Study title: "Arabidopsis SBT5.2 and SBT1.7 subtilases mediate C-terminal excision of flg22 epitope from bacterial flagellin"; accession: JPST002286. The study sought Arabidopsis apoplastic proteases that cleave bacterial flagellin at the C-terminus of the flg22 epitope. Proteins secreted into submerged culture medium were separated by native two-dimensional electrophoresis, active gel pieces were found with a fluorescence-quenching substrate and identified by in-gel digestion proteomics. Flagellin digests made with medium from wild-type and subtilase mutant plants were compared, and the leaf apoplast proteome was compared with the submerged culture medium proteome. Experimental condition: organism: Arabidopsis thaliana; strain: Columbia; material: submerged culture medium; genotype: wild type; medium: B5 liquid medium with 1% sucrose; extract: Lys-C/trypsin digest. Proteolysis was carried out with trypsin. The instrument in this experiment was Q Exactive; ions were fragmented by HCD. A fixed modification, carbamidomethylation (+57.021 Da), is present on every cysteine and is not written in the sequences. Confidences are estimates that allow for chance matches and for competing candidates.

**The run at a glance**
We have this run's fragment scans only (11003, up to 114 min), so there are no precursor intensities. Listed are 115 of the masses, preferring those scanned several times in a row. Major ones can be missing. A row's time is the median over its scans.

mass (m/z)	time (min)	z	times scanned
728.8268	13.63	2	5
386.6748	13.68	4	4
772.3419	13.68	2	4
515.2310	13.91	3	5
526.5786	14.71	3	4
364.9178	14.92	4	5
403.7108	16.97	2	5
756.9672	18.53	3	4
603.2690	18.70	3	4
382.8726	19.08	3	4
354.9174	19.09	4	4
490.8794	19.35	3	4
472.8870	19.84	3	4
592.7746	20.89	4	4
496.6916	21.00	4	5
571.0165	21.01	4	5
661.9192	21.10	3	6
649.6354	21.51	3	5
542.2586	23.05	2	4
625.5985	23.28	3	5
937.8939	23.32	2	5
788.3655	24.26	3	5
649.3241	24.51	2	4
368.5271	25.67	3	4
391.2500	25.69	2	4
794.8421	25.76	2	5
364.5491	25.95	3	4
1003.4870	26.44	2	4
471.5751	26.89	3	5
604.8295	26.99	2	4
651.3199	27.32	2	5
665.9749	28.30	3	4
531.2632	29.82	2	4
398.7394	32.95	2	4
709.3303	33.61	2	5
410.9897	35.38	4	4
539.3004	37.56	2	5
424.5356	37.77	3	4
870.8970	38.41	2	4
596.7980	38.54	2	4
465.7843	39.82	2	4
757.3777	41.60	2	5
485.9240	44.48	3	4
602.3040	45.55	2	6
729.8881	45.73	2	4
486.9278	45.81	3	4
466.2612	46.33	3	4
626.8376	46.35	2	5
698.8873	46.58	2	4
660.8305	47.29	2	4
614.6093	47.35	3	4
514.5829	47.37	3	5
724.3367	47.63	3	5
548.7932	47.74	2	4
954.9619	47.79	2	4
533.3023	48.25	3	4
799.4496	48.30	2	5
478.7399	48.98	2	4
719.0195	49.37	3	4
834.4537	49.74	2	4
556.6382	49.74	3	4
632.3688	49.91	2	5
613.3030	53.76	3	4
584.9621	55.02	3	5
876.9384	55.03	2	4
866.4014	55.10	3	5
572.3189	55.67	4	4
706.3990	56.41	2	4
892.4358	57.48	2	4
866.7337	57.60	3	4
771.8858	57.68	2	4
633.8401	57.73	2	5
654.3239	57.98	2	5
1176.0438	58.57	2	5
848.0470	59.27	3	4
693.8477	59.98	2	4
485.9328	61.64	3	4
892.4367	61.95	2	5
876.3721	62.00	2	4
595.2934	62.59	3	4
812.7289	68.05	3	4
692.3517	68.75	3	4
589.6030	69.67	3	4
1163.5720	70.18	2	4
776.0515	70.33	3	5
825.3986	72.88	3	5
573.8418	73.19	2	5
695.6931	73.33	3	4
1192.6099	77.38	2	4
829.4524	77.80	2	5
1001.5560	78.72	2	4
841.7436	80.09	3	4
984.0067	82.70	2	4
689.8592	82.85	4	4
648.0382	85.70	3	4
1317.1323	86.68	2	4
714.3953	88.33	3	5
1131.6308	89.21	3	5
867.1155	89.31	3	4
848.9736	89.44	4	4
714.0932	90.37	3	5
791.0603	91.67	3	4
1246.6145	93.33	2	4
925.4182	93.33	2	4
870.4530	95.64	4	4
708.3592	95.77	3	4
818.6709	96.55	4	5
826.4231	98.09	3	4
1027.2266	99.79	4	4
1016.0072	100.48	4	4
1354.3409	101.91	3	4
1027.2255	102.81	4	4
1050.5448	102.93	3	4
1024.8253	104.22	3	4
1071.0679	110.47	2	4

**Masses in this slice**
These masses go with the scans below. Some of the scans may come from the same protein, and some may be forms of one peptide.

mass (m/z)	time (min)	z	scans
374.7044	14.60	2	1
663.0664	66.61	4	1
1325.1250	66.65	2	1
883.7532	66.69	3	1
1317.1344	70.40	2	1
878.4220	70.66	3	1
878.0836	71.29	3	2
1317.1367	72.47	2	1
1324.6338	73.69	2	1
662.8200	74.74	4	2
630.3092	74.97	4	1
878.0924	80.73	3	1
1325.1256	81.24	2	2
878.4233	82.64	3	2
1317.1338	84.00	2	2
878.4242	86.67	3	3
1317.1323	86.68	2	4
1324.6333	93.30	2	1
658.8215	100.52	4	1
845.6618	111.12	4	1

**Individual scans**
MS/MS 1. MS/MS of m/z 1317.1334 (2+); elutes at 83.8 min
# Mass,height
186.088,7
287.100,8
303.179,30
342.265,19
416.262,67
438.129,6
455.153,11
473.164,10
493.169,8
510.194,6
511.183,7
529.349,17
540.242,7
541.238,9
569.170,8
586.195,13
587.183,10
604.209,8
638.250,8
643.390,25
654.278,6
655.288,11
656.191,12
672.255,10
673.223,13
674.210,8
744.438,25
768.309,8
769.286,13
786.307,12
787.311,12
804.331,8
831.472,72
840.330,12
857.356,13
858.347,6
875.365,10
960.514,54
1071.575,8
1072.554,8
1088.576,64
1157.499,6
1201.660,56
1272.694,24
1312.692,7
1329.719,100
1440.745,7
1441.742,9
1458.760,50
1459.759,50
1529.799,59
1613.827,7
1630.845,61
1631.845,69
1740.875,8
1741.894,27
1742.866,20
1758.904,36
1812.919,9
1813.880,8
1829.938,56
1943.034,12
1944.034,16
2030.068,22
Candidate sequences:
  NAN[+0.9840]DGMSLAQTAEGALQESTNILQR - uncertain
  N[+0.9840]ANDGMSLAQTAEGALQESTNILQR - uncertain
Same sequence; the site is what is uncertain.
Annotated peaks (top candidate): 186.088 = b2, 303.179 = y2, 416.262 = y3, 455.153 = b5-H2O, 473.164 = b5, 529.349 = y4, 586.195 = b6-H2O, 587.183 = b6-NH3, 604.209 = b6, 643.390 = y5, 673.223 = b7-H2O, 674.210 = b7-NH3, 744.438 = y6, 786.307 = b8-H2O, 787.311 = b8-H2O+i, 804.331 = b8, 831.472 = y7, 857.356 = b9-H2O, 875.365 = b9, 960.514 = y8, 1088.576 = y9, 1157.499 = b12-H2O, 1201.660 = y10, 1272.694 = y11, 1312.692 = y12-NH3, 1329.719 = y12, 1440.745 = y13-H2O, 1441.742 = y13-NH3, 1458.760 = y13, 1459.759 = y13+i, 1529.799 = y14, 1613.827 = y15-NH3, 1630.845 = y15, 1631.845 = y15+i, 1741.894 = y16-NH3, 1758.904 = y16, 1812.919 = y17-NH3, 1829.938 = y17, 1943.034 = y18, 1944.034 = y18+i, 2030.068 = y19

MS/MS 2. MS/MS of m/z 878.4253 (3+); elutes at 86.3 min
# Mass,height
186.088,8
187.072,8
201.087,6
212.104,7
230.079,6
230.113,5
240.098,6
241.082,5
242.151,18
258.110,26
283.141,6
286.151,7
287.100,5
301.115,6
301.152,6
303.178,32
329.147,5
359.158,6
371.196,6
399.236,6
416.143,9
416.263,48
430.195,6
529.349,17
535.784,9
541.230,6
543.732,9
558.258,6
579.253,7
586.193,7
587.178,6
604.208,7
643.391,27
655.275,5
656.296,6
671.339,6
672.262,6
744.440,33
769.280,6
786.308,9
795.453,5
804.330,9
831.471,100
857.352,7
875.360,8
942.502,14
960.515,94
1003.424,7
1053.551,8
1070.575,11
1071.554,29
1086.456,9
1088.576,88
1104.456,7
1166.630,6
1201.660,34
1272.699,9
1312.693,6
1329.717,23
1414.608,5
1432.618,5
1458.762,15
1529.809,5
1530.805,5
Candidate sequences:
  N[+0.9840]ANDGMSLAQTAEGALQESTNILQR - favoured
  NAN[+0.9840]DGMSLAQTAEGALQESTNILQR - outside chance
Same sequence; the site is what is uncertain.
Annotated peaks (top candidate): 186.088 = internal AN, 187.072 = b2, 201.087 = internal AE, 212.104 = internal QT-H2O, 230.079 = internal ND, 230.113 = internal QT, 240.098 = internal QE-H2O, 242.151 = internal LQ, 258.110 = internal QE, 283.141 = internal AQT-H2O, 286.151 = y2-NH3, 287.100 = internal NDG, 301.115 = b3, 301.152 = internal AQT, 303.178 = y2, 329.147 = internal AEGA, 359.158 = internal TAEG, 371.196 = internal LQE, 399.236 = y3-NH3, 416.143 = b4, 416.263 = y3, 430.195 = internal QTAE, 529.349 = y4, 535.784 = y9-H2O²⁺, 586.193 = b6-H2O, 587.178 = b6-NH3, 604.208 = b6, 643.391 = y5, 744.440 = y6, 786.308 = b8-H2O, 804.330 = b8, 831.471 = y7, 857.352 = b9-H2O, 875.360 = b9, 942.502 = y8-H2O, 960.515 = y8, 1003.424 = b10, 1071.554 = y9-NH3, 1086.456 = b11-H2O, 1088.576 = y9, 1201.660 = y10, 1272.699 = y11, 1312.693 = y12-NH3, 1329.717 = y12, 1414.608 = b15-H2O, 1432.618 = b15, 1458.762 = y13, 1529.809 = y14, 1530.805 = y14+i

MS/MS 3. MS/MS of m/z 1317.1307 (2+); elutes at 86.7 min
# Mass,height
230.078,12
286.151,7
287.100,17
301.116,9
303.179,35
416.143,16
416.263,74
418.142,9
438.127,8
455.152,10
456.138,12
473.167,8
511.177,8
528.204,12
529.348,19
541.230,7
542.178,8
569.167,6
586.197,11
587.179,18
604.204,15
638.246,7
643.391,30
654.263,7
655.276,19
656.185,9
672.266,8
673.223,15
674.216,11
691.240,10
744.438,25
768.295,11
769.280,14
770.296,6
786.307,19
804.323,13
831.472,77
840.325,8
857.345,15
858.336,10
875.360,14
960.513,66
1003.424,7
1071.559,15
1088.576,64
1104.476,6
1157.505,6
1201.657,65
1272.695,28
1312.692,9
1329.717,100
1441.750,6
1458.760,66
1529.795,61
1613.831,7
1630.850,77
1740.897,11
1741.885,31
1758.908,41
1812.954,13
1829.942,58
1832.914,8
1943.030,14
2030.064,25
Candidate sequences:
  N[+0.9840]ANDGMSLAQTAEGALQESTNILQR - favoured
  NAN[+0.9840]DGMSLAQTAEGALQESTNILQR - outside chance
Same sequence; the site is what is uncertain.
Annotated peaks (top candidate): 230.078 = internal ND, 286.151 = y2-NH3, 287.100 = internal NDG, 301.116 = b3, 303.179 = y2, 416.143 = b4, 416.263 = y3, 418.142 = internal NDGM, 455.152 = b5-H2O, 456.138 = b5-NH3, 473.167 = b5, 529.348 = y4, 586.197 = b6-H2O, 587.179 = b6-NH3, 604.204 = b6, 643.391 = y5, 673.223 = b7-H2O, 674.216 = b7-NH3, 691.240 = b7, 744.438 = y6, 786.307 = b8-H2O, 804.323 = b8, 831.472 = y7, 857.345 = b9-H2O, 858.336 = b9-NH3, 875.360 = b9, 960.513 = y8, 1003.424 = b10, 1088.576 = y9, 1104.476 = b11, 1201.657 = y10, 1272.695 = y11, 1312.692 = y12-NH3, 1329.717 = y12, 1458.760 = y13, 1529.795 = y14, 1613.831 = y15-NH3, 1630.850 = y15, 1740.897 = y16-H2O, 1741.885 = y16-NH3, 1758.908 = y16, 1829.942 = y17, 1943.030 = y18, 2030.064 = y19

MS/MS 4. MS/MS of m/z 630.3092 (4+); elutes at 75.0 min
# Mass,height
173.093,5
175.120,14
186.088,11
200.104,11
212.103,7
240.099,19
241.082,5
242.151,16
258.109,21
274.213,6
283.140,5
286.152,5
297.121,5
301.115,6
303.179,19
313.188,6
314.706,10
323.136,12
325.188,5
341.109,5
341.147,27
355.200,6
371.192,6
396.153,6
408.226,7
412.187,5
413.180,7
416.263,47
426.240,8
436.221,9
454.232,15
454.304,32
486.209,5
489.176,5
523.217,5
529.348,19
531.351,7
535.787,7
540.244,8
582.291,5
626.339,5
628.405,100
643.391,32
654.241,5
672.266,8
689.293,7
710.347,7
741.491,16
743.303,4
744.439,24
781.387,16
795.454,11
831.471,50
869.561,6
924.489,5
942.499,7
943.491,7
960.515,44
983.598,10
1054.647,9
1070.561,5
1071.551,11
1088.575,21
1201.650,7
Candidate sequences:
  ANDGMSLAQTAEGALQESTNILQR - secure
Annotated peaks: 173.093 = internal TA, 175.120 = y1, 186.088 = b2, 200.104 = internal AQ, 240.099 = internal QE-H2O, 242.151 = internal LQ, 258.109 = internal QE, 286.152 = y2-NH3, 301.115 = b3, 303.179 = y2, 313.188 = internal LAQ, 341.109 = b4-NH3, 371.192 = internal LQE, 416.263 = y3, 489.176 = b5, 529.348 = y4, 535.787 = y9-H2O²⁺, 643.391 = y5, 672.266 = b7-NH3, 689.293 = b7, 743.303 = b8-NH3, 744.439 = y6, 831.471 = y7, 942.499 = y8-H2O, 943.491 = y8-NH3, 960.515 = y8, 1070.561 = y9-H2O, 1071.551 = y9-NH3, 1088.575 = y9, 1201.650 = y10

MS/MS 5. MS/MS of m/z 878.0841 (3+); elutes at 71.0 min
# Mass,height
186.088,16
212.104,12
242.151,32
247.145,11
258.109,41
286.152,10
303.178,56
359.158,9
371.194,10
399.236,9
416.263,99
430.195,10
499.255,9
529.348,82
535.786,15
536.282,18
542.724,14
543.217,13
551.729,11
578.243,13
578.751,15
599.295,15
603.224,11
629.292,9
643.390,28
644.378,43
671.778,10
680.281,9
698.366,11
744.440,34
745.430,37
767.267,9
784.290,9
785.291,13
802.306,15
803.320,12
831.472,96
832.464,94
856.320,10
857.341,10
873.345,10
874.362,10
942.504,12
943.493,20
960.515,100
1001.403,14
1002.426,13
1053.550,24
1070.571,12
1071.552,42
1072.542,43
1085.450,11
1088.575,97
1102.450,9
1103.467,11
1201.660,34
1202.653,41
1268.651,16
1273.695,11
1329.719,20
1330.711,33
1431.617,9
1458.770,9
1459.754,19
Against scan 4, this peptide measures about 114.02 Da heavier. Recurring here: that scan's y3, y4, y5, y6, y7, y8, y9 and y10.
Candidate sequences:
  NANDGMSLAQTAEGALQESTNILQR - probable
Annotated peaks: 186.088 = b2, 242.151 = internal LQ, 258.109 = internal QE, 286.152 = y2-NH3, 303.178 = y2, 359.158 = internal TAEG, 371.194 = internal LQE, 399.236 = y3-NH3, 416.263 = y3, 430.195 = internal QTAE, 529.348 = y4, 535.786 = y9-H2O²⁺, 536.282 = y9-NH3²⁺, 603.224 = b6, 643.390 = y5, 744.440 = y6, 831.472 = y7, 857.341 = b9-NH3, 942.504 = y8-H2O, 943.493 = y8-NH3, 960.515 = y8, 1002.426 = b10, 1070.571 = y9-H2O, 1071.552 = y9-NH3, 1072.542 = y20-NH3²⁺, 1088.575 = y9, 1201.660 = y10, 1329.719 = y12, 1330.711 = y12+i, 1431.617 = b15, 1458.770 = y13
Another precursor seems to contribute: FVLESQGNAIVGFYGR, charge 2, m/z 878.95; its peaks: 247.145 = b2, 599.295 = y5, 698.366 = y6, 1053.550 = y10, 1268.651 = y12

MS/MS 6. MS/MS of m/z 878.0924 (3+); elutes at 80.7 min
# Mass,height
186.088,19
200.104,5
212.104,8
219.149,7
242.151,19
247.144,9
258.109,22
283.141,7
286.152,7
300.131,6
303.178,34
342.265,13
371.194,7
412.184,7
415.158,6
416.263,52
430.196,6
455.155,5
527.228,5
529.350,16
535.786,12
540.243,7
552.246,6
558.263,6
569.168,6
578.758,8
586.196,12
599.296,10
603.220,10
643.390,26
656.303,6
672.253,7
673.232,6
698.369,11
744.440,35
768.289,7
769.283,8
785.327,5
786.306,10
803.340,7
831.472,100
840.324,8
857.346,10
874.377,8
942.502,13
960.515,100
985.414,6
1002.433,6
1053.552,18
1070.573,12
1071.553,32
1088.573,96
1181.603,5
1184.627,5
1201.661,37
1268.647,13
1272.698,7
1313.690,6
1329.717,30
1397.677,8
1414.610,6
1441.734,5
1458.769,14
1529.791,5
Same precursor as scan 5, but 10 min later. Shared peaks include scan 5's y5, y6, y7, y8, y9, y10, y12 and y13.
Candidate sequences:
  NANDGMSLAQTAEGALQESTNILQR - secure
Annotated peaks: 186.088 = b2, 200.104 = internal AQ, 242.151 = internal LQ, 258.109 = internal QE, 286.152 = y2-NH3, 300.131 = b3, 303.178 = y2, 371.194 = internal LQE, 415.158 = b4, 416.263 = y3, 430.196 = internal QTAE, 455.155 = b5-NH3, 529.350 = y4, 535.786 = y9-H2O²⁺, 586.196 = b6-NH3, 603.220 = b6, 643.390 = y5, 673.232 = b7-NH3, 744.440 = y6, 785.327 = b8-H2O, 786.306 = b8-NH3, 803.340 = b8, 831.472 = y7, 857.346 = b9-NH3, 874.377 = b9, 942.502 = y8-H2O, 960.515 = y8, 985.414 = b10-NH3, 1002.433 = b10, 1070.573 = y9-H2O, 1071.553 = y9-NH3, 1088.573 = y9, 1184.627 = y10-NH3, 1201.661 = y10, 1272.698 = y11, 1329.717 = y12, 1414.610 = b15-NH3, 1441.734 = y13-NH3, 1458.769 = y13, 1529.791 = y14

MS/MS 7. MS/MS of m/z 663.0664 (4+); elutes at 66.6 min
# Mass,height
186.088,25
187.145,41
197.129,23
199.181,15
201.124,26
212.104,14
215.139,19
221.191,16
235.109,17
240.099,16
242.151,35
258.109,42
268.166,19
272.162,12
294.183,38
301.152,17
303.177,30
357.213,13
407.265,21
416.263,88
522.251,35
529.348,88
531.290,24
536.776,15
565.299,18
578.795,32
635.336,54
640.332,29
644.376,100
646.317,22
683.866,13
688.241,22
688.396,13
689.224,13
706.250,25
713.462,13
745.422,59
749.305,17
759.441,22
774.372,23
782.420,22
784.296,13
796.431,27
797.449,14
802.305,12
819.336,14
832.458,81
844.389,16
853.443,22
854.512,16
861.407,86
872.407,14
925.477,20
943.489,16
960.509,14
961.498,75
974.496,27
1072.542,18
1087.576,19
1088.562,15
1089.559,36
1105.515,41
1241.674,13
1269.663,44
Against scan 6, this peptide measures about 16.98 Da heavier. Shared peaks include that scan's b2, y2, y3 and y4.
Candidate sequences:
  NANDGM[+15.9949]SLAQTAEGALQESTN[+0.9840]ILQR - probable
Annotated peaks: 186.088 = b2, 240.099 = internal AEG-H2O, 242.151 = internal GAL, 258.109 = internal AEG, 272.162 = internal SLA, 301.152 = internal AQT, 303.177 = y2, 416.263 = y3, 529.348 = y4, 536.776 = y9-NH3²⁺, 644.376 = y5, 688.241 = b7-H2O, 689.224 = b7-NH3, 706.250 = b7, 745.422 = y6, 802.305 = b8-NH3, 819.336 = b8, 832.458 = y7, 943.489 = y8-H2O, 961.498 = y8, 1072.542 = y9-NH3, 1089.559 = y9

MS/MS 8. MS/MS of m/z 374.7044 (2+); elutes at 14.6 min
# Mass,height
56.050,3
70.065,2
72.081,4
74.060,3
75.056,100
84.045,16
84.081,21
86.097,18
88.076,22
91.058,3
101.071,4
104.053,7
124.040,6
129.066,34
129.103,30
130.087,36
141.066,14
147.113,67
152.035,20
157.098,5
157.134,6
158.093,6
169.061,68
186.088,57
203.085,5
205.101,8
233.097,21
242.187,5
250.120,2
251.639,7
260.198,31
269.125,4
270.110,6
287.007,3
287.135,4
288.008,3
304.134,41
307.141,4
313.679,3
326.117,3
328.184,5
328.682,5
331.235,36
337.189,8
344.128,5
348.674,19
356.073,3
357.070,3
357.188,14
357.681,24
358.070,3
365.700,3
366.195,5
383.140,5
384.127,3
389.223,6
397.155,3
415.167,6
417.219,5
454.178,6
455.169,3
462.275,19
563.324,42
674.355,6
Candidate sequences:
  GQTMAIK - secure
Annotated peaks: 74.060 = immonium T, 84.045 = immonium Q-NH3, 84.081 = immonium K-NH3, 86.097 = immonium L/I, 101.071 = immonium Q, 104.053 = immonium M, 129.103 = y1-H2O, 130.087 = y1-NH3, 147.113 = y1, 158.093 = a2, 169.061 = b2-NH3, 186.088 = b2, 203.085 = internal MA, 205.101 = internal TM-CO, 233.097 = internal TM, 242.187 = y2-H2O, 260.198 = y2, 269.125 = b3-H2O, 270.110 = b3-NH3, 287.135 = b3, 304.134 = internal TMA, 331.235 = y3, 337.189 = y6-H2O²⁺, 365.700 = p-H2O²⁺, 366.195 = p-NH3²⁺, 417.219 = internal TMAI, 462.275 = y4, 563.324 = y5, 674.355 = y6-NH3

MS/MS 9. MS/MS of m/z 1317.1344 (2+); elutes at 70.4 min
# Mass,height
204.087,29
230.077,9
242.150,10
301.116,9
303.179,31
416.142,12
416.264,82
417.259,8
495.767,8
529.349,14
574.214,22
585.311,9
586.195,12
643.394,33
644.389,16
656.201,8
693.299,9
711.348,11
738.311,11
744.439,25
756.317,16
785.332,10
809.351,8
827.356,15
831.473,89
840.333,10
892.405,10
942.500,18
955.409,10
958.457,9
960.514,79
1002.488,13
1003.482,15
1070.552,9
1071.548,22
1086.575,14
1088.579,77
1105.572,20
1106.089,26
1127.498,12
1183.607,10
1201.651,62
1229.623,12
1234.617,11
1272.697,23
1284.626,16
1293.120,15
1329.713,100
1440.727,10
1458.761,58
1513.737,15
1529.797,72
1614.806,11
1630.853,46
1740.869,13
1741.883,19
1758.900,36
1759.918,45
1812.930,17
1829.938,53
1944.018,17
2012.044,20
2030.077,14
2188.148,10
Against scan 6, this peptide measures about 1.00 Da heavier. Recurring here: that scan's y7, y8, y9, y10, y11, y12, y13 and y14.
Candidate sequences:
  N[+0.9840]ANDGMSLAQTAEGALQESTNILQR - uncertain
  NAN[+0.9840]DGMSLAQTAEGALQESTNILQR - outside chance
  NANDGMSLAQTAEGALQESTNILQR isolated at M+1 - outside chance
The 1 Da shift has two readings: isotope or deamidation.
Annotated peaks (top candidate): 230.077 = internal ND, 242.150 = internal LQ, 301.116 = b3, 303.179 = y2, 416.142 = b4, 416.264 = y3, 529.349 = y4, 586.195 = b6-H2O, 643.394 = y5, 744.439 = y6, 831.473 = y7, 942.500 = y8-H2O, 960.514 = y8, 1070.552 = y9-H2O, 1071.548 = y9-NH3, 1088.579 = y9, 1201.651 = y10, 1272.697 = y11, 1329.713 = y12, 1458.761 = y13, 1529.797 = y14, 1630.853 = y15, 1741.883 = y16-NH3, 1758.900 = y16, 1759.918 = y16+i, 1812.930 = y17-NH3, 1829.938 = y17, 2012.044 = y19-H2O, 2030.077 = y19

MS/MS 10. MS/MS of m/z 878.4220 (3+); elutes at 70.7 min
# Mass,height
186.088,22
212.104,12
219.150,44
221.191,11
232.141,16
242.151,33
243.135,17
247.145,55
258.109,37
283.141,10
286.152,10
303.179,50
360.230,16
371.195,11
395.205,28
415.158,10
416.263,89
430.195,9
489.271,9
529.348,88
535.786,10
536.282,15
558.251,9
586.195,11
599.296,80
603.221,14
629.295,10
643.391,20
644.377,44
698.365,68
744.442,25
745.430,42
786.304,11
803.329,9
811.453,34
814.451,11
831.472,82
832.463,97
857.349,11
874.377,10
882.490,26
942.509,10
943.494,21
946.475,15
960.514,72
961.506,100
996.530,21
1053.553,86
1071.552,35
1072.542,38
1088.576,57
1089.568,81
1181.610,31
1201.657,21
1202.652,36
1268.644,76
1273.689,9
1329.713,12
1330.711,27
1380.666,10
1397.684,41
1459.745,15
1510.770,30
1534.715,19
Candidate sequences:
  NANDGMSLAQTAEGALQESTN[+0.9840]ILQR - outside chance
  NANDGMSLAQTAEGALQ[+0.9840]ESTNILQR - outside chance
  NANDGMSLAQTAEGALQESTNILQR isolated at M+1 - outside chance
Annotated peaks (top candidate): 186.088 = b2, 242.151 = internal LQ, 258.109 = internal QE, 286.152 = y2-NH3, 303.179 = y2, 371.195 = internal LQE, 415.158 = b4, 416.263 = y3, 430.195 = internal QTAE, 529.348 = y4, 536.282 = y9-H2O²⁺, 586.195 = b6-NH3, 603.221 = b6, 644.377 = y5, 745.430 = y6, 786.304 = b8-NH3, 803.329 = b8, 814.451 = y7-H2O, 832.463 = y7, 857.349 = b9-NH3, 874.377 = b9, 943.494 = y8-H2O, 961.506 = y8, 1071.552 = y9-H2O, 1072.542 = y9-NH3, 1089.568 = y9, 1202.652 = y10, 1273.689 = y11, 1330.711 = y12, 1459.745 = y13

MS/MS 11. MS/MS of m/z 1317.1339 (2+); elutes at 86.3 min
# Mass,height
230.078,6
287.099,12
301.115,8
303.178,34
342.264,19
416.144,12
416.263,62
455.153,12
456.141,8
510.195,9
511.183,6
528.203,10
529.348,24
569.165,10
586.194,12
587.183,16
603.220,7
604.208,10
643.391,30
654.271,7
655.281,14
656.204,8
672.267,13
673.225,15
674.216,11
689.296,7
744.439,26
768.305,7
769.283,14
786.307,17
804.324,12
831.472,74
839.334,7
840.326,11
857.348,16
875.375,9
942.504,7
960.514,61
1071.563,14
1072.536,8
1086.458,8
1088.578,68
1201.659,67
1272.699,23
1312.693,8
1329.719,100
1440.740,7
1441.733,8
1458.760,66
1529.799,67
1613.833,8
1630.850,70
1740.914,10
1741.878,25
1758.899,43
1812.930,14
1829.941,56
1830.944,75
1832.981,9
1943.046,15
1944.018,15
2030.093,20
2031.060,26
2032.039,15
Relative to scan 6, this peptide measures about 1.00 Da heavier. Recurring here: scan 6's y7, y8, y9, y10, y11, y12, y13 and y14. Shifted by that mass: scan 6's b6 to 604.208, b8 to 804.324.
Candidate sequences:
  N[+0.9840]ANDGMSLAQTAEGALQESTNILQR - favoured
  NAN[+0.9840]DGMSLAQTAEGALQESTNILQR - outside chance
Same sequence; the site is what is uncertain.
Annotated peaks (top candidate): 230.078 = internal ND, 287.099 = internal NDG, 301.115 = b3, 303.178 = y2, 416.144 = b4, 416.263 = y3, 455.153 = b5-H2O, 456.141 = b5-NH3, 529.348 = y4, 586.194 = b6-H2O, 587.183 = b6-NH3, 604.208 = b6, 643.391 = y5, 673.225 = b7-H2O, 674.216 = b7-NH3, 744.439 = y6, 786.307 = b8-H2O, 804.324 = b8, 831.472 = y7, 857.348 = b9-H2O, 942.504 = y8-H2O, 960.514 = y8, 1072.536 = y20-NH3²⁺, 1086.458 = b11-H2O, 1088.578 = y9, 1201.659 = y10, 1272.699 = y11, 1312.693 = y12-NH3, 1329.719 = y12, 1440.740 = y13-H2O, 1441.733 = y13-NH3, 1458.760 = y13, 1529.799 = y14, 1613.833 = y15-NH3, 1630.850 = y15, 1741.878 = y16-NH3, 1758.899 = y16, 1812.930 = y17-NH3, 1829.941 = y17, 1830.944 = y17+i

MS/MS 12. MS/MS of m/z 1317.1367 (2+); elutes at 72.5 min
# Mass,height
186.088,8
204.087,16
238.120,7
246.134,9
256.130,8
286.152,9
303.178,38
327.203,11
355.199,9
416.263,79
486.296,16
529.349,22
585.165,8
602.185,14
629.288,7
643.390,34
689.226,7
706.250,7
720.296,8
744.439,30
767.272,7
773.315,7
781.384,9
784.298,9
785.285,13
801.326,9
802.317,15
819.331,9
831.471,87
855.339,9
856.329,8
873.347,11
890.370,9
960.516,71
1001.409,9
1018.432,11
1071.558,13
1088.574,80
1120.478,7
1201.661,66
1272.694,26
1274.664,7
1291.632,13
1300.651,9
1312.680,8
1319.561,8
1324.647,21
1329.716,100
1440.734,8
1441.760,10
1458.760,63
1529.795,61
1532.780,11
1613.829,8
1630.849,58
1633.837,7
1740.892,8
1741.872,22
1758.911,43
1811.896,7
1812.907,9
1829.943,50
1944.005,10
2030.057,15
Candidate sequences:
  NANDGMSLAQTAEGALQESTNILQR isolated at M+1 - probable
Annotated peaks: 186.088 = b2, 286.152 = y2-NH3, 303.178 = y2, 416.263 = y3, 529.349 = y4, 643.390 = y5, 744.439 = y6, 831.471 = y7, 960.516 = y8, 1088.574 = y9, 1201.661 = y10, 1272.694 = y11, 1312.680 = y12-NH3, 1329.716 = y12, 1458.760 = y13, 1529.795 = y14, 1613.829 = y15-NH3, 1630.849 = y15, 1740.892 = y16-H2O, 1741.872 = y16-NH3, 1758.911 = y16, 1812.907 = y17-NH3, 1829.943 = y17, 2030.057 = y19

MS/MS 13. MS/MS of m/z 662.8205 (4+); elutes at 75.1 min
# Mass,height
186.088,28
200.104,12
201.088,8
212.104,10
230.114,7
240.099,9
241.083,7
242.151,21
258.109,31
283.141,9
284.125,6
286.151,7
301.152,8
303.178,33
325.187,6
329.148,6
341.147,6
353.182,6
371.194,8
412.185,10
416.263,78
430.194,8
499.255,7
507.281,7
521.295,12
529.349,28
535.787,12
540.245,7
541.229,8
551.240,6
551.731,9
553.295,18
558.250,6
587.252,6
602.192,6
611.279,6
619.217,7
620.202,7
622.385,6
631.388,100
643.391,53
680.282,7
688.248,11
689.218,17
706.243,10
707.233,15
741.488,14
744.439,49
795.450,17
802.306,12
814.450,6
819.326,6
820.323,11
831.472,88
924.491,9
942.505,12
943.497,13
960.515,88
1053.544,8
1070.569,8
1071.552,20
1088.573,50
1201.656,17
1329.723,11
Relative to scan 7, this peptide measures about 0.98 Da lighter. Shared peaks include that scan's b2, b7, b8, y2, y3 and y4. Shifted by that mass: scan 7's y5 to 643.391, y6 to 744.439, y7 to 831.472, y8 to 960.515, y9 to 1088.573.
Candidate sequences:
  NANDGM[+15.9949]SLAQTAEGALQESTNILQR - secure
Annotated peaks: 186.088 = b2, 200.104 = internal AQ, 201.088 = internal AE, 212.104 = internal QT-H2O, 230.114 = internal QT, 240.099 = internal QE-H2O, 242.151 = internal LQ, 258.109 = internal QE, 283.141 = internal AQT-H2O, 286.151 = y2-NH3, 301.152 = internal AQT, 303.178 = y2, 329.148 = internal AEGA, 353.182 = internal LQE-H2O, 371.194 = internal LQE, 416.263 = y3, 430.194 = internal QTAE, 529.349 = y4, 535.787 = y9-H2O²⁺, 602.192 = b6-NH3, 619.217 = b6, 643.391 = y5, 689.218 = b7-NH3, 706.243 = b7, 744.439 = y6, 802.306 = b8-NH3, 814.450 = y7-NH3, 819.326 = b8, 831.472 = y7, 942.505 = y8-H2O, 960.515 = y8, 1070.569 = y9-H2O, 1071.552 = y9-NH3, 1088.573 = y9, 1201.656 = y10, 1329.723 = y12

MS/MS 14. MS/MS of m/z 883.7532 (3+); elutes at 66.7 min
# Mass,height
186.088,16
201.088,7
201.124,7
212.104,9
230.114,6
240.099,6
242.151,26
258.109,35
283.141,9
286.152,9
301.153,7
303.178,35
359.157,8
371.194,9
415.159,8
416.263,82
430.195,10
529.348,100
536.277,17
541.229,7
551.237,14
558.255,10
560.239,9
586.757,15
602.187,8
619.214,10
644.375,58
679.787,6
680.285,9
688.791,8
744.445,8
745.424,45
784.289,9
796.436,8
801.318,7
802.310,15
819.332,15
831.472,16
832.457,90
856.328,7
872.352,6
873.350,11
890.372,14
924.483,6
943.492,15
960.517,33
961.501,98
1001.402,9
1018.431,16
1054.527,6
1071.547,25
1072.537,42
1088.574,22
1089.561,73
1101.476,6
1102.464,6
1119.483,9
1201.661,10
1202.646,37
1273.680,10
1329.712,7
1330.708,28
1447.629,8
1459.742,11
The same neutral mass as scan 7, at another charge and at about the same time. The peaks in common include that scan's y2, y3, y4, y5, y6, y7, y8 and y9.
Candidate sequences:
  NANDGM[+15.9949]SLAQTAEGALQESTN[+0.9840]ILQR - secure
Annotated peaks: 186.088 = b2, 201.088 = internal AE, 201.124 = internal SL, 212.104 = internal QT-H2O, 230.114 = internal QT, 240.099 = internal QE-H2O, 242.151 = internal LQ, 258.109 = internal QE, 283.141 = internal AQT-H2O, 286.152 = y2-NH3, 301.153 = internal AQT, 303.178 = y2, 359.157 = internal TAEG, 371.194 = internal LQE, 415.159 = b4, 416.263 = y3, 430.195 = internal QTAE, 529.348 = y4, 536.277 = y9-H2O²⁺, 602.187 = b6-NH3, 619.214 = b6, 644.375 = y5, 745.424 = y6, 801.318 = b8-H2O, 802.310 = b8-NH3, 819.332 = b8, 832.457 = y7, 872.352 = b9-H2O, 873.350 = b9-NH3, 890.372 = b9, 943.492 = y8-H2O, 961.501 = y8, 1001.402 = b10-NH3, 1018.431 = b10, 1071.547 = y9-H2O, 1072.537 = y9-NH3, 1089.561 = y9, 1101.476 = b11-H2O, 1102.464 = b11-NH3, 1119.483 = b11, 1202.646 = y10, 1273.680 = y11, 1330.708 = y12, 1447.629 = b15, 1459.742 = y13

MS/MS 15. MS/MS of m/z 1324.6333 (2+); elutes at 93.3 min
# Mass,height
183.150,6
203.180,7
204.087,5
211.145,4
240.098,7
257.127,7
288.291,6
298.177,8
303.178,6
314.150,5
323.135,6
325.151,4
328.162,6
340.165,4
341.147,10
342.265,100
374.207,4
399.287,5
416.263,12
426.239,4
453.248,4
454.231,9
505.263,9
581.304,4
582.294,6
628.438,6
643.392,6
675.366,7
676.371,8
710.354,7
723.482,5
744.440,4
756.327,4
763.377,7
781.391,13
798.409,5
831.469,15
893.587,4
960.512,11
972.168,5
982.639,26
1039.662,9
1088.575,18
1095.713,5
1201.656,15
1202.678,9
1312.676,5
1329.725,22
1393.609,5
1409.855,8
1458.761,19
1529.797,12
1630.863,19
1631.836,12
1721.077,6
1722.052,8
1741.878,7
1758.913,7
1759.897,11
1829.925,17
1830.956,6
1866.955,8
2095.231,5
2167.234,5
Same neutral mass as scan 13, at another charge, but 18 min later. The peaks in common include that scan's y3, y5, y6, y7, y8, y9, y10 and y12.
Candidate sequences:
  NANDGM[+15.9949]SLAQTAEGALQESTNILQR - secure
Annotated peaks: 303.178 = y2, 416.263 = y3, 643.392 = y5, 744.440 = y6, 831.469 = y7, 960.512 = y8, 1088.575 = y9, 1201.656 = y10, 1312.676 = y12-NH3, 1329.725 = y12, 1458.761 = y13, 1529.797 = y14, 1630.863 = y15, 1741.878 = y16-NH3, 1758.913 = y16, 1829.925 = y17

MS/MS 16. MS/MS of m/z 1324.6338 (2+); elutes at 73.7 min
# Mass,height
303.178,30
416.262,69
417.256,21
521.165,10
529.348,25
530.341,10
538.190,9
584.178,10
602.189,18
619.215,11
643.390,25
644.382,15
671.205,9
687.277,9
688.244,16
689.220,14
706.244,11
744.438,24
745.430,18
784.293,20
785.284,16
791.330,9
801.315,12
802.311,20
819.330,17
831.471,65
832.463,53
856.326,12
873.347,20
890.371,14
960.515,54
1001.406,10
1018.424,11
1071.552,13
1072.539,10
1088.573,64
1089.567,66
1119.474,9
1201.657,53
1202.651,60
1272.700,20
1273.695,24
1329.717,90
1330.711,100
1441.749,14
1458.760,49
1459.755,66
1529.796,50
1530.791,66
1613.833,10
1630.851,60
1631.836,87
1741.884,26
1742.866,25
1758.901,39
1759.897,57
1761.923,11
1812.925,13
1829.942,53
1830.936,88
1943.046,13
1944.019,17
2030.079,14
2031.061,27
The same neutral mass as scan 13, in a different charge state. Recurring here: scan 13's y4, y5, y6, y7, y8, y9, y10 and y12.
Candidate sequences:
  NANDGM[+15.9949]SLAQTAEGALQESTNILQR - secure
Annotated peaks: 303.178 = y2, 416.262 = y3, 529.348 = y4, 602.189 = b6-NH3, 619.215 = b6, 643.390 = y5, 688.244 = b7-H2O, 689.220 = b7-NH3, 706.244 = b7, 744.438 = y6, 801.315 = b8-H2O, 802.311 = b8-NH3, 819.330 = b8, 831.471 = y7, 873.347 = b9-NH3, 890.371 = b9, 960.515 = y8, 1001.406 = b10-NH3, 1018.424 = b10, 1071.552 = y9-NH3, 1088.573 = y9, 1089.567 = y9+i, 1119.474 = b11, 1201.657 = y10, 1202.651 = y10+i, 1272.700 = y11, 1273.695 = y11+i, 1329.717 = y12, 1330.711 = y12+i, 1458.760 = y13, 1459.755 = y13+i, 1529.796 = y14, 1530.791 = y14+i, 1630.851 = y15, 1741.884 = y16-NH3, 1758.901 = y16, 1759.897 = y16+i, 1812.925 = y17-NH3, 1829.942 = y17, 1830.936 = y17+i

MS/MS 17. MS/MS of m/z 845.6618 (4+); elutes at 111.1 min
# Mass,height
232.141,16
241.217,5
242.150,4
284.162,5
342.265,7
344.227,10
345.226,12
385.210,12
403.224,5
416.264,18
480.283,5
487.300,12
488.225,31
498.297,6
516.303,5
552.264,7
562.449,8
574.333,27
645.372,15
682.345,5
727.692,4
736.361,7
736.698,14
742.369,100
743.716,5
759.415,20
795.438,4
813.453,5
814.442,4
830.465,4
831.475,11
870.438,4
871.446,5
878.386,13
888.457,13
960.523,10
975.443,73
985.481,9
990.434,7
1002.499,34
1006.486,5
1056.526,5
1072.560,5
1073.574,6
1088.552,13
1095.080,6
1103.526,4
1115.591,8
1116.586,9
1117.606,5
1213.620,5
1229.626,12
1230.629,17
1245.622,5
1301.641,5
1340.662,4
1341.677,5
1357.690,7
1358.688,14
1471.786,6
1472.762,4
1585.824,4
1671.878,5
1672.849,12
Candidate sequences:
  GQTM[+15.9949]AIKNAN[+0.9840]DGMSLAQTAEGALQESTNILQR isolated at M+1 - outside chance
  GQTM[+15.9949]AIKN[+0.9840]ANDGMSLAQTAEGALQESTNILQR isolated at M+1 - outside chance
  GQ[+0.9840]TM[+15.9949]AIKNANDGMSLAQTAEGALQESTNILQR isolated at M+1 - outside chance
  GQTM[+15.9949]AIKNANDGMSLAQTAEGALQESTNILQR isolated at M+2 - outside chance
The 1 Da shift has two readings: isotope or deamidation.
Annotated peaks (top candidate): 416.264 = y3, 813.453 = y7-H2O, 814.442 = y7-NH3, 831.475 = y7, 871.446 = y16-NH3²⁺, 960.523 = y8, 1088.552 = y9

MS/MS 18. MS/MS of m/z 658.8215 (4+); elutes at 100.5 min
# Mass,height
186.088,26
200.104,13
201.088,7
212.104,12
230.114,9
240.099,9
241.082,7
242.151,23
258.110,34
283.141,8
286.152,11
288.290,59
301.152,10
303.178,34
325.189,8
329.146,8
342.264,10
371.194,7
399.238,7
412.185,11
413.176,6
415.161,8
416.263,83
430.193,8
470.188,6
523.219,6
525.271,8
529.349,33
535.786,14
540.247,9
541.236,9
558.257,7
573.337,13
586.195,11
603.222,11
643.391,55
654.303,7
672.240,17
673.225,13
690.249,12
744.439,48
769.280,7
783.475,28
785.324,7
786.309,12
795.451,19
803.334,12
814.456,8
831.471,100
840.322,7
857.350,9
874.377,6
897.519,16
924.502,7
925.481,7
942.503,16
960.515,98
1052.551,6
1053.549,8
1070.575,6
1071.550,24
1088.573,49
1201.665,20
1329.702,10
Same neutral mass as scan 6, in a different charge state, but 20 min later. Recurring here: that scan's y3, y4, y5, y6, y7, y8, y9 and y10.
Candidate sequences:
  NANDGMSLAQTAEGALQESTNILQR - secure
Annotated peaks: 186.088 = b2, 200.104 = internal AQ, 201.088 = internal AE, 212.104 = internal QT-H2O, 230.114 = internal QT, 240.099 = internal QE-H2O, 242.151 = internal LQ, 258.110 = internal QE, 283.141 = internal AQT-H2O, 286.152 = y2-NH3, 301.152 = internal AQT, 303.178 = y2, 329.146 = internal AEGA, 371.194 = internal LQE, 399.238 = y3-NH3, 415.161 = b4, 416.263 = y3, 430.193 = internal QTAE, 529.349 = y4, 535.786 = y9-H2O²⁺, 586.195 = b6-NH3, 603.222 = b6, 643.391 = y5, 672.240 = b7-H2O, 673.225 = b7-NH3, 690.249 = b7, 744.439 = y6, 785.324 = b8-H2O, 786.309 = b8-NH3, 803.334 = b8, 831.471 = y7, 857.350 = b9-NH3, 874.377 = b9, 942.503 = y8-H2O, 960.515 = y8, 1071.550 = y9-NH3, 1088.573 = y9, 1201.665 = y10

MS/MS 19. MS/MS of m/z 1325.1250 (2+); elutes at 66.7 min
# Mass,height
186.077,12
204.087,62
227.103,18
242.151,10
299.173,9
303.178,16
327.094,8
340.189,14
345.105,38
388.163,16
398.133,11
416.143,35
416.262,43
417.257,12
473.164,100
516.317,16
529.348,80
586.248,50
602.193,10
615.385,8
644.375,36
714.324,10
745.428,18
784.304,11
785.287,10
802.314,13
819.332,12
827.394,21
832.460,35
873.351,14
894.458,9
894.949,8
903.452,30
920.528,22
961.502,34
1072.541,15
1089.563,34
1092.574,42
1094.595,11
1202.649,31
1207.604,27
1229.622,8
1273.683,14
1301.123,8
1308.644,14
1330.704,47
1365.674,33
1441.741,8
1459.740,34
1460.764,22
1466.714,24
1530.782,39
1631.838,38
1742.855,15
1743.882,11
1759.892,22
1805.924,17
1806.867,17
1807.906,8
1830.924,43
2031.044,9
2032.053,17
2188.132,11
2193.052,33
Same neutral mass as scan 7, at another charge and at about the same time. Shared peaks include scan 7's y2, y3, y4, y5, y6, y7, y8 and y9.
Candidate sequences:
  NANDGM[+15.9949]SLAQTAEGALQESTN[+0.9840]ILQR - secure
Annotated peaks: 242.151 = internal LQ, 303.178 = y2, 398.133 = b4-NH3, 416.262 = y3, 529.348 = y4, 602.193 = b6-NH3, 644.375 = y5, 745.428 = y6, 802.314 = b8-NH3, 819.332 = b8, 832.460 = y7, 873.351 = b9-NH3, 961.502 = y8, 1072.541 = y9-NH3, 1089.563 = y9, 1202.649 = y10, 1273.683 = y11, 1330.704 = y12, 1441.741 = y13-H2O, 1459.740 = y13, 1530.782 = y14, 1631.838 = y15, 1742.855 = y16-NH3, 1759.892 = y16, 1830.924 = y17, 2031.044 = y19, 2032.053 = y19+i

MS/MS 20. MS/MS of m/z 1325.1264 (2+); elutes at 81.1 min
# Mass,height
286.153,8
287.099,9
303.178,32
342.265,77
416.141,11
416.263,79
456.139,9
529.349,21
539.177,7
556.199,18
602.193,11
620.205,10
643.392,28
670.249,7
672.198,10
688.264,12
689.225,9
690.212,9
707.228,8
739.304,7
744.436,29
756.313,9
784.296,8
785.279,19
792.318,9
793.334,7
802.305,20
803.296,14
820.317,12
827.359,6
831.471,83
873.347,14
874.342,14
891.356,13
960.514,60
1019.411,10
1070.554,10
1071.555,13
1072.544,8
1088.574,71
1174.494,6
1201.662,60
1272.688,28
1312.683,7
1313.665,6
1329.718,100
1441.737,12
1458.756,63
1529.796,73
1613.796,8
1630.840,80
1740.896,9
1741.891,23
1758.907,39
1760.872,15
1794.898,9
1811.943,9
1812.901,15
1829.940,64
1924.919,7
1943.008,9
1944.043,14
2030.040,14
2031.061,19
The same neutral mass as scan 14, at another charge, but 14 min later. A modification may sit on another residue here, which would move the fragments between the two sites. Recurring here: that scan's y2, y3 and y4.
Candidate sequences:
  N[+0.9840]ANDGM[+15.9949]SLAQTAEGALQESTNILQR - favoured
  NAN[+0.9840]DGM[+15.9949]SLAQTAEGALQESTNILQR - outside chance
Same sequence; the site is what is uncertain.
Annotated peaks (top candidate): 286.153 = y2-NH3, 287.099 = internal NDG, 303.178 = y2, 416.141 = b4, 416.263 = y3, 456.139 = b5-NH3, 529.349 = y4, 556.199 = b6-CH4SO, 602.193 = b6-H2O, 620.205 = b6, 643.392 = y5, 689.225 = b7-H2O, 690.212 = b7-NH3, 707.228 = b7, 744.436 = y6, 756.313 = b8-CH4SO, 792.318 = a8, 802.305 = b8-H2O, 803.296 = b8-NH3, 820.317 = b8, 827.359 = b9-CH4SO, 831.471 = y7, 873.347 = b9-H2O, 891.356 = b9, 960.514 = y8, 1019.411 = b10, 1070.554 = y9-H2O, 1071.555 = y9-NH3, 1088.574 = y9, 1201.662 = y10, 1272.688 = y11, 1312.683 = y12-NH3, 1329.718 = y12, 1441.737 = y13-NH3, 1458.756 = y13, 1529.796 = y14, 1613.796 = y15-NH3, 1630.840 = y15, 1740.896 = y16-H2O, 1741.891 = y16-NH3, 1758.907 = y16, 1811.943 = y17-H2O, 1812.901 = y17-NH3, 1829.940 = y17, 1943.008 = y18, 2030.040 = y19

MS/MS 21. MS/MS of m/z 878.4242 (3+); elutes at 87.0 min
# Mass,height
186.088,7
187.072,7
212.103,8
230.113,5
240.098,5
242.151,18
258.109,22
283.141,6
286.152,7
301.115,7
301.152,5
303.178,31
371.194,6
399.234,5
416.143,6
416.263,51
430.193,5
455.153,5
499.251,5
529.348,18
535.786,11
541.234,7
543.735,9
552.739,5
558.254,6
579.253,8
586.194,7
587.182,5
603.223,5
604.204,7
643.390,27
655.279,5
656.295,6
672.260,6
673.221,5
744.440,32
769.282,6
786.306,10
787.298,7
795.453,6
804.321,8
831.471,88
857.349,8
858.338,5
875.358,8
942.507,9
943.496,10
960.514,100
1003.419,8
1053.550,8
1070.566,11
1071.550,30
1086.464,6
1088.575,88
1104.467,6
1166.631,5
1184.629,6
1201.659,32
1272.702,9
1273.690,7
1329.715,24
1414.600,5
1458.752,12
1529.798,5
Against scan 18, the neutral mass is about 0.99 Da heavier. Shared peaks include that scan's y3, y4, y5, y6, y7, y8, y9 and y10. Moved by the same mass: that scan's b6 to 604.204, b8 to 804.321, b9 to 875.358.
Candidate sequences:
  N[+0.9840]ANDGMSLAQTAEGALQESTNILQR - favoured
  NAN[+0.9840]DGMSLAQTAEGALQESTNILQR - outside chance
Same sequence; the site is what is uncertain.
Annotated peaks (top candidate): 186.088 = internal AN, 187.072 = b2, 212.103 = internal QT-H2O, 230.113 = internal QT, 240.098 = internal QE-H2O, 242.151 = internal LQ, 258.109 = internal QE, 283.141 = internal AQT-H2O, 286.152 = y2-NH3, 301.115 = b3, 301.152 = internal AQT, 303.178 = y2, 371.194 = internal LQE, 399.234 = y3-NH3, 416.143 = b4, 416.263 = y3, 430.193 = internal QTAE, 455.153 = b5-H2O, 529.348 = y4, 535.786 = y9-H2O²⁺, 586.194 = b6-H2O, 587.182 = b6-NH3, 604.204 = b6, 643.390 = y5, 673.221 = b7-H2O, 744.440 = y6, 786.306 = b8-H2O, 787.298 = b8-NH3, 804.321 = b8, 831.471 = y7, 857.349 = b9-H2O, 858.338 = b9-NH3, 875.358 = b9, 942.507 = y8-H2O, 943.496 = y8-NH3, 960.514 = y8, 1003.419 = b10, 1070.566 = y9-H2O, 1071.550 = y9-NH3, 1086.464 = b11-H2O, 1088.575 = y9, 1104.467 = b11, 1184.629 = y10-NH3, 1201.659 = y10, 1272.702 = y11, 1329.715 = y12, 1414.600 = b15-H2O, 1458.752 = y13, 1529.798 = y14

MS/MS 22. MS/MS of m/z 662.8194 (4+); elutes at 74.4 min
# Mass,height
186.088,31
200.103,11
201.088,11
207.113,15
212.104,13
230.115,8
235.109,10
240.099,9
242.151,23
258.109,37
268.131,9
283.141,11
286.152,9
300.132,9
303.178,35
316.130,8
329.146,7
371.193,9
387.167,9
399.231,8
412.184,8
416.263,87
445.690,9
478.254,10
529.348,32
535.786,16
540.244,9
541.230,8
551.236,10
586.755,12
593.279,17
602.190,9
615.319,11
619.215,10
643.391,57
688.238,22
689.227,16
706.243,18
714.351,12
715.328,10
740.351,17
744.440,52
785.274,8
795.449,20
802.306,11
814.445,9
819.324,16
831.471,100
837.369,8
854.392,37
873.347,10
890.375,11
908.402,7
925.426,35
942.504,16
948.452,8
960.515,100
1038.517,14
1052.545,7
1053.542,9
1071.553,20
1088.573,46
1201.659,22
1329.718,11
The same neutral mass as scan 15, in a different charge state, but 19 min earlier. Shared peaks include scan 15's y3, y5, y6, y7, y8, y9, y10 and y12.
Candidate sequences:
  NANDGM[+15.9949]SLAQTAEGALQESTNILQR - secure
Annotated peaks: 186.088 = b2, 200.103 = internal AQ, 201.088 = internal AE, 212.104 = internal QT-H2O, 230.115 = internal QT, 240.099 = internal QE-H2O, 242.151 = internal LQ, 258.109 = internal QE, 286.152 = y2-NH3, 300.132 = b3, 303.178 = y2, 329.146 = internal AEGA, 371.193 = internal LQE, 416.263 = y3, 529.348 = y4, 535.786 = y9-H2O²⁺, 602.190 = b6-NH3, 619.215 = b6, 643.391 = y5, 688.238 = b7-H2O, 689.227 = b7-NH3, 706.243 = b7, 744.440 = y6, 802.306 = b8-NH3, 814.445 = y7-NH3, 831.471 = y7, 873.347 = b9-NH3, 890.375 = b9, 942.504 = y8-H2O, 960.515 = y8, 1071.553 = y9-NH3, 1088.573 = y9, 1201.659 = y10, 1329.718 = y12

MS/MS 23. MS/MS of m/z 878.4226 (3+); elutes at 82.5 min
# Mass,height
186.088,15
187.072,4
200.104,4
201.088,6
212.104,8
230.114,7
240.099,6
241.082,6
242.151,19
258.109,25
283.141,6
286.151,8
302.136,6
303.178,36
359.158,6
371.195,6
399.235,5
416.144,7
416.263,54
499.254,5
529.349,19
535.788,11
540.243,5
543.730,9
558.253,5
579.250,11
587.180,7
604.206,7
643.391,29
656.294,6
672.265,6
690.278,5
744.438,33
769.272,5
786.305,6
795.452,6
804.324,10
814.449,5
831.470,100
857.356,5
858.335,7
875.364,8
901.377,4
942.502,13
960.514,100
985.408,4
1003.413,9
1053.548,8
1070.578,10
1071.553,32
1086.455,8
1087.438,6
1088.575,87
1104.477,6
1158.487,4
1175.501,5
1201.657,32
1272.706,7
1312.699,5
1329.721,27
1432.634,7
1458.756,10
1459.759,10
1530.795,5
Relative to scan 18, this peptide measures about 0.99 Da heavier. The peaks in common include that scan's y3, y4, y5, y6, y7, y8, y9 and y10. Shifted by that mass: scan 18's b4 to 416.144, b6 to 604.206, b8 to 804.324, b9 to 875.364.
Candidate sequences:
  NAN[+0.9840]DGMSLAQTAEGALQESTNILQR - favoured
  N[+0.9840]ANDGMSLAQTAEGALQESTNILQR - outside chance
Same sequence; the site is what is uncertain.
Annotated peaks (top candidate): 186.088 = b2, 187.072 = internal AN[+0.9840], 200.104 = internal AQ, 201.088 = internal AE, 212.104 = internal QT-H2O, 230.114 = internal QT, 240.099 = internal QE-H2O, 242.151 = internal LQ, 258.109 = internal QE, 286.151 = y2-NH3, 302.136 = internal TAE, 303.178 = y2, 359.158 = internal TAEG, 371.195 = internal LQE, 399.235 = y3-NH3, 416.144 = b4, 416.263 = y3, 529.349 = y4, 535.788 = y9-H2O²⁺, 587.180 = b6-NH3, 604.206 = b6, 643.391 = y5, 744.438 = y6, 786.305 = b8-H2O, 804.324 = b8, 814.449 = y7-NH3, 831.470 = y7, 857.356 = b9-H2O, 858.335 = b9-NH3, 875.364 = b9, 942.502 = y8-H2O, 960.514 = y8, 985.408 = b10-H2O, 1003.413 = b10, 1071.553 = y9-NH3, 1086.455 = b11-H2O, 1087.438 = b11-NH3, 1088.575 = y9, 1104.477 = b11, 1158.487 = b12-NH3, 1175.501 = b12, 1201.657 = y10, 1272.706 = y11, 1312.699 = y12-NH3, 1329.721 = y12, 1458.756 = y13, 1459.759 = y13+i

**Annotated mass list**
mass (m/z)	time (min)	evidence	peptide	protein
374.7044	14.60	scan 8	GQTMAIK	fliC
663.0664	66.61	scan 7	NANDGM[+15.9949]SLAQTAEGALQESTN[+0.9840]ILQR	fliC
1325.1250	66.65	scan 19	NANDGM[+15.9949]SLAQTAEGALQESTN[+0.9840]ILQR	fliC
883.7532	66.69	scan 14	NANDGM[+15.9949]SLAQTAEGALQESTN[+0.9840]ILQR	fliC
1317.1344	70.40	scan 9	N[+0.9840]ANDGMSLAQTAEGALQESTNILQR (uncertain)	fliC
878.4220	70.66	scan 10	NANDGMSLAQTAEGALQESTN[+0.9840]ILQR (only a guess)	fliC, if the peptide is right
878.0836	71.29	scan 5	NANDGMSLAQTAEGALQESTNILQR	fliC
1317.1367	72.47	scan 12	NANDGMSLAQTAEGALQESTNILQR isolated at M+1	fliC
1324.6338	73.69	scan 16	NANDGM[+15.9949]SLAQTAEGALQESTNILQR	fliC
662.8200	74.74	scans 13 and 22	NANDGM[+15.9949]SLAQTAEGALQESTNILQR	fliC
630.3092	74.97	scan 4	ANDGMSLAQTAEGALQESTNILQR	fliC
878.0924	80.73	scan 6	NANDGMSLAQTAEGALQESTNILQR	fliC
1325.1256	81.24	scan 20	N[+0.9840]ANDGM[+15.9949]SLAQTAEGALQESTNILQR (site uncertain)	fliC
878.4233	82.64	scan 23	NAN[+0.9840]DGMSLAQTAEGALQESTNILQR (site uncertain)	fliC
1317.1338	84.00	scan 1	NAN[+0.9840]DGMSLAQTAEGALQESTNILQR (site uncertain)	fliC
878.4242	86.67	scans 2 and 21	N[+0.9840]ANDGMSLAQTAEGALQESTNILQR (site uncertain)	fliC
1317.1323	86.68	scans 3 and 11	N[+0.9840]ANDGMSLAQTAEGALQESTNILQR (site uncertain)	fliC
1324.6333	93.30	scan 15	NANDGM[+15.9949]SLAQTAEGALQESTNILQR	fliC
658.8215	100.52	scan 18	NANDGMSLAQTAEGALQESTNILQR	fliC
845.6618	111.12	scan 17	GQTM[+15.9949]AIKNAN[+0.9840]DGMSLAQTAEGALQESTNILQR isolated at M+1 (only a guess)	fliC, if the peptide is right

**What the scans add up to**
- Scans 1, 2, 3, 4, 5, 6, 7, 8, 9, 11, 12, 13, 14, 15, 16, 18, 19, 20, 21, 22 and 23: 3 peptides of Flagellin (fliC, Q884Y7, Pseudomonas syringae). These scans cover residues 60-91 of its 282 residues. Scans 10 and 17 may belong here too.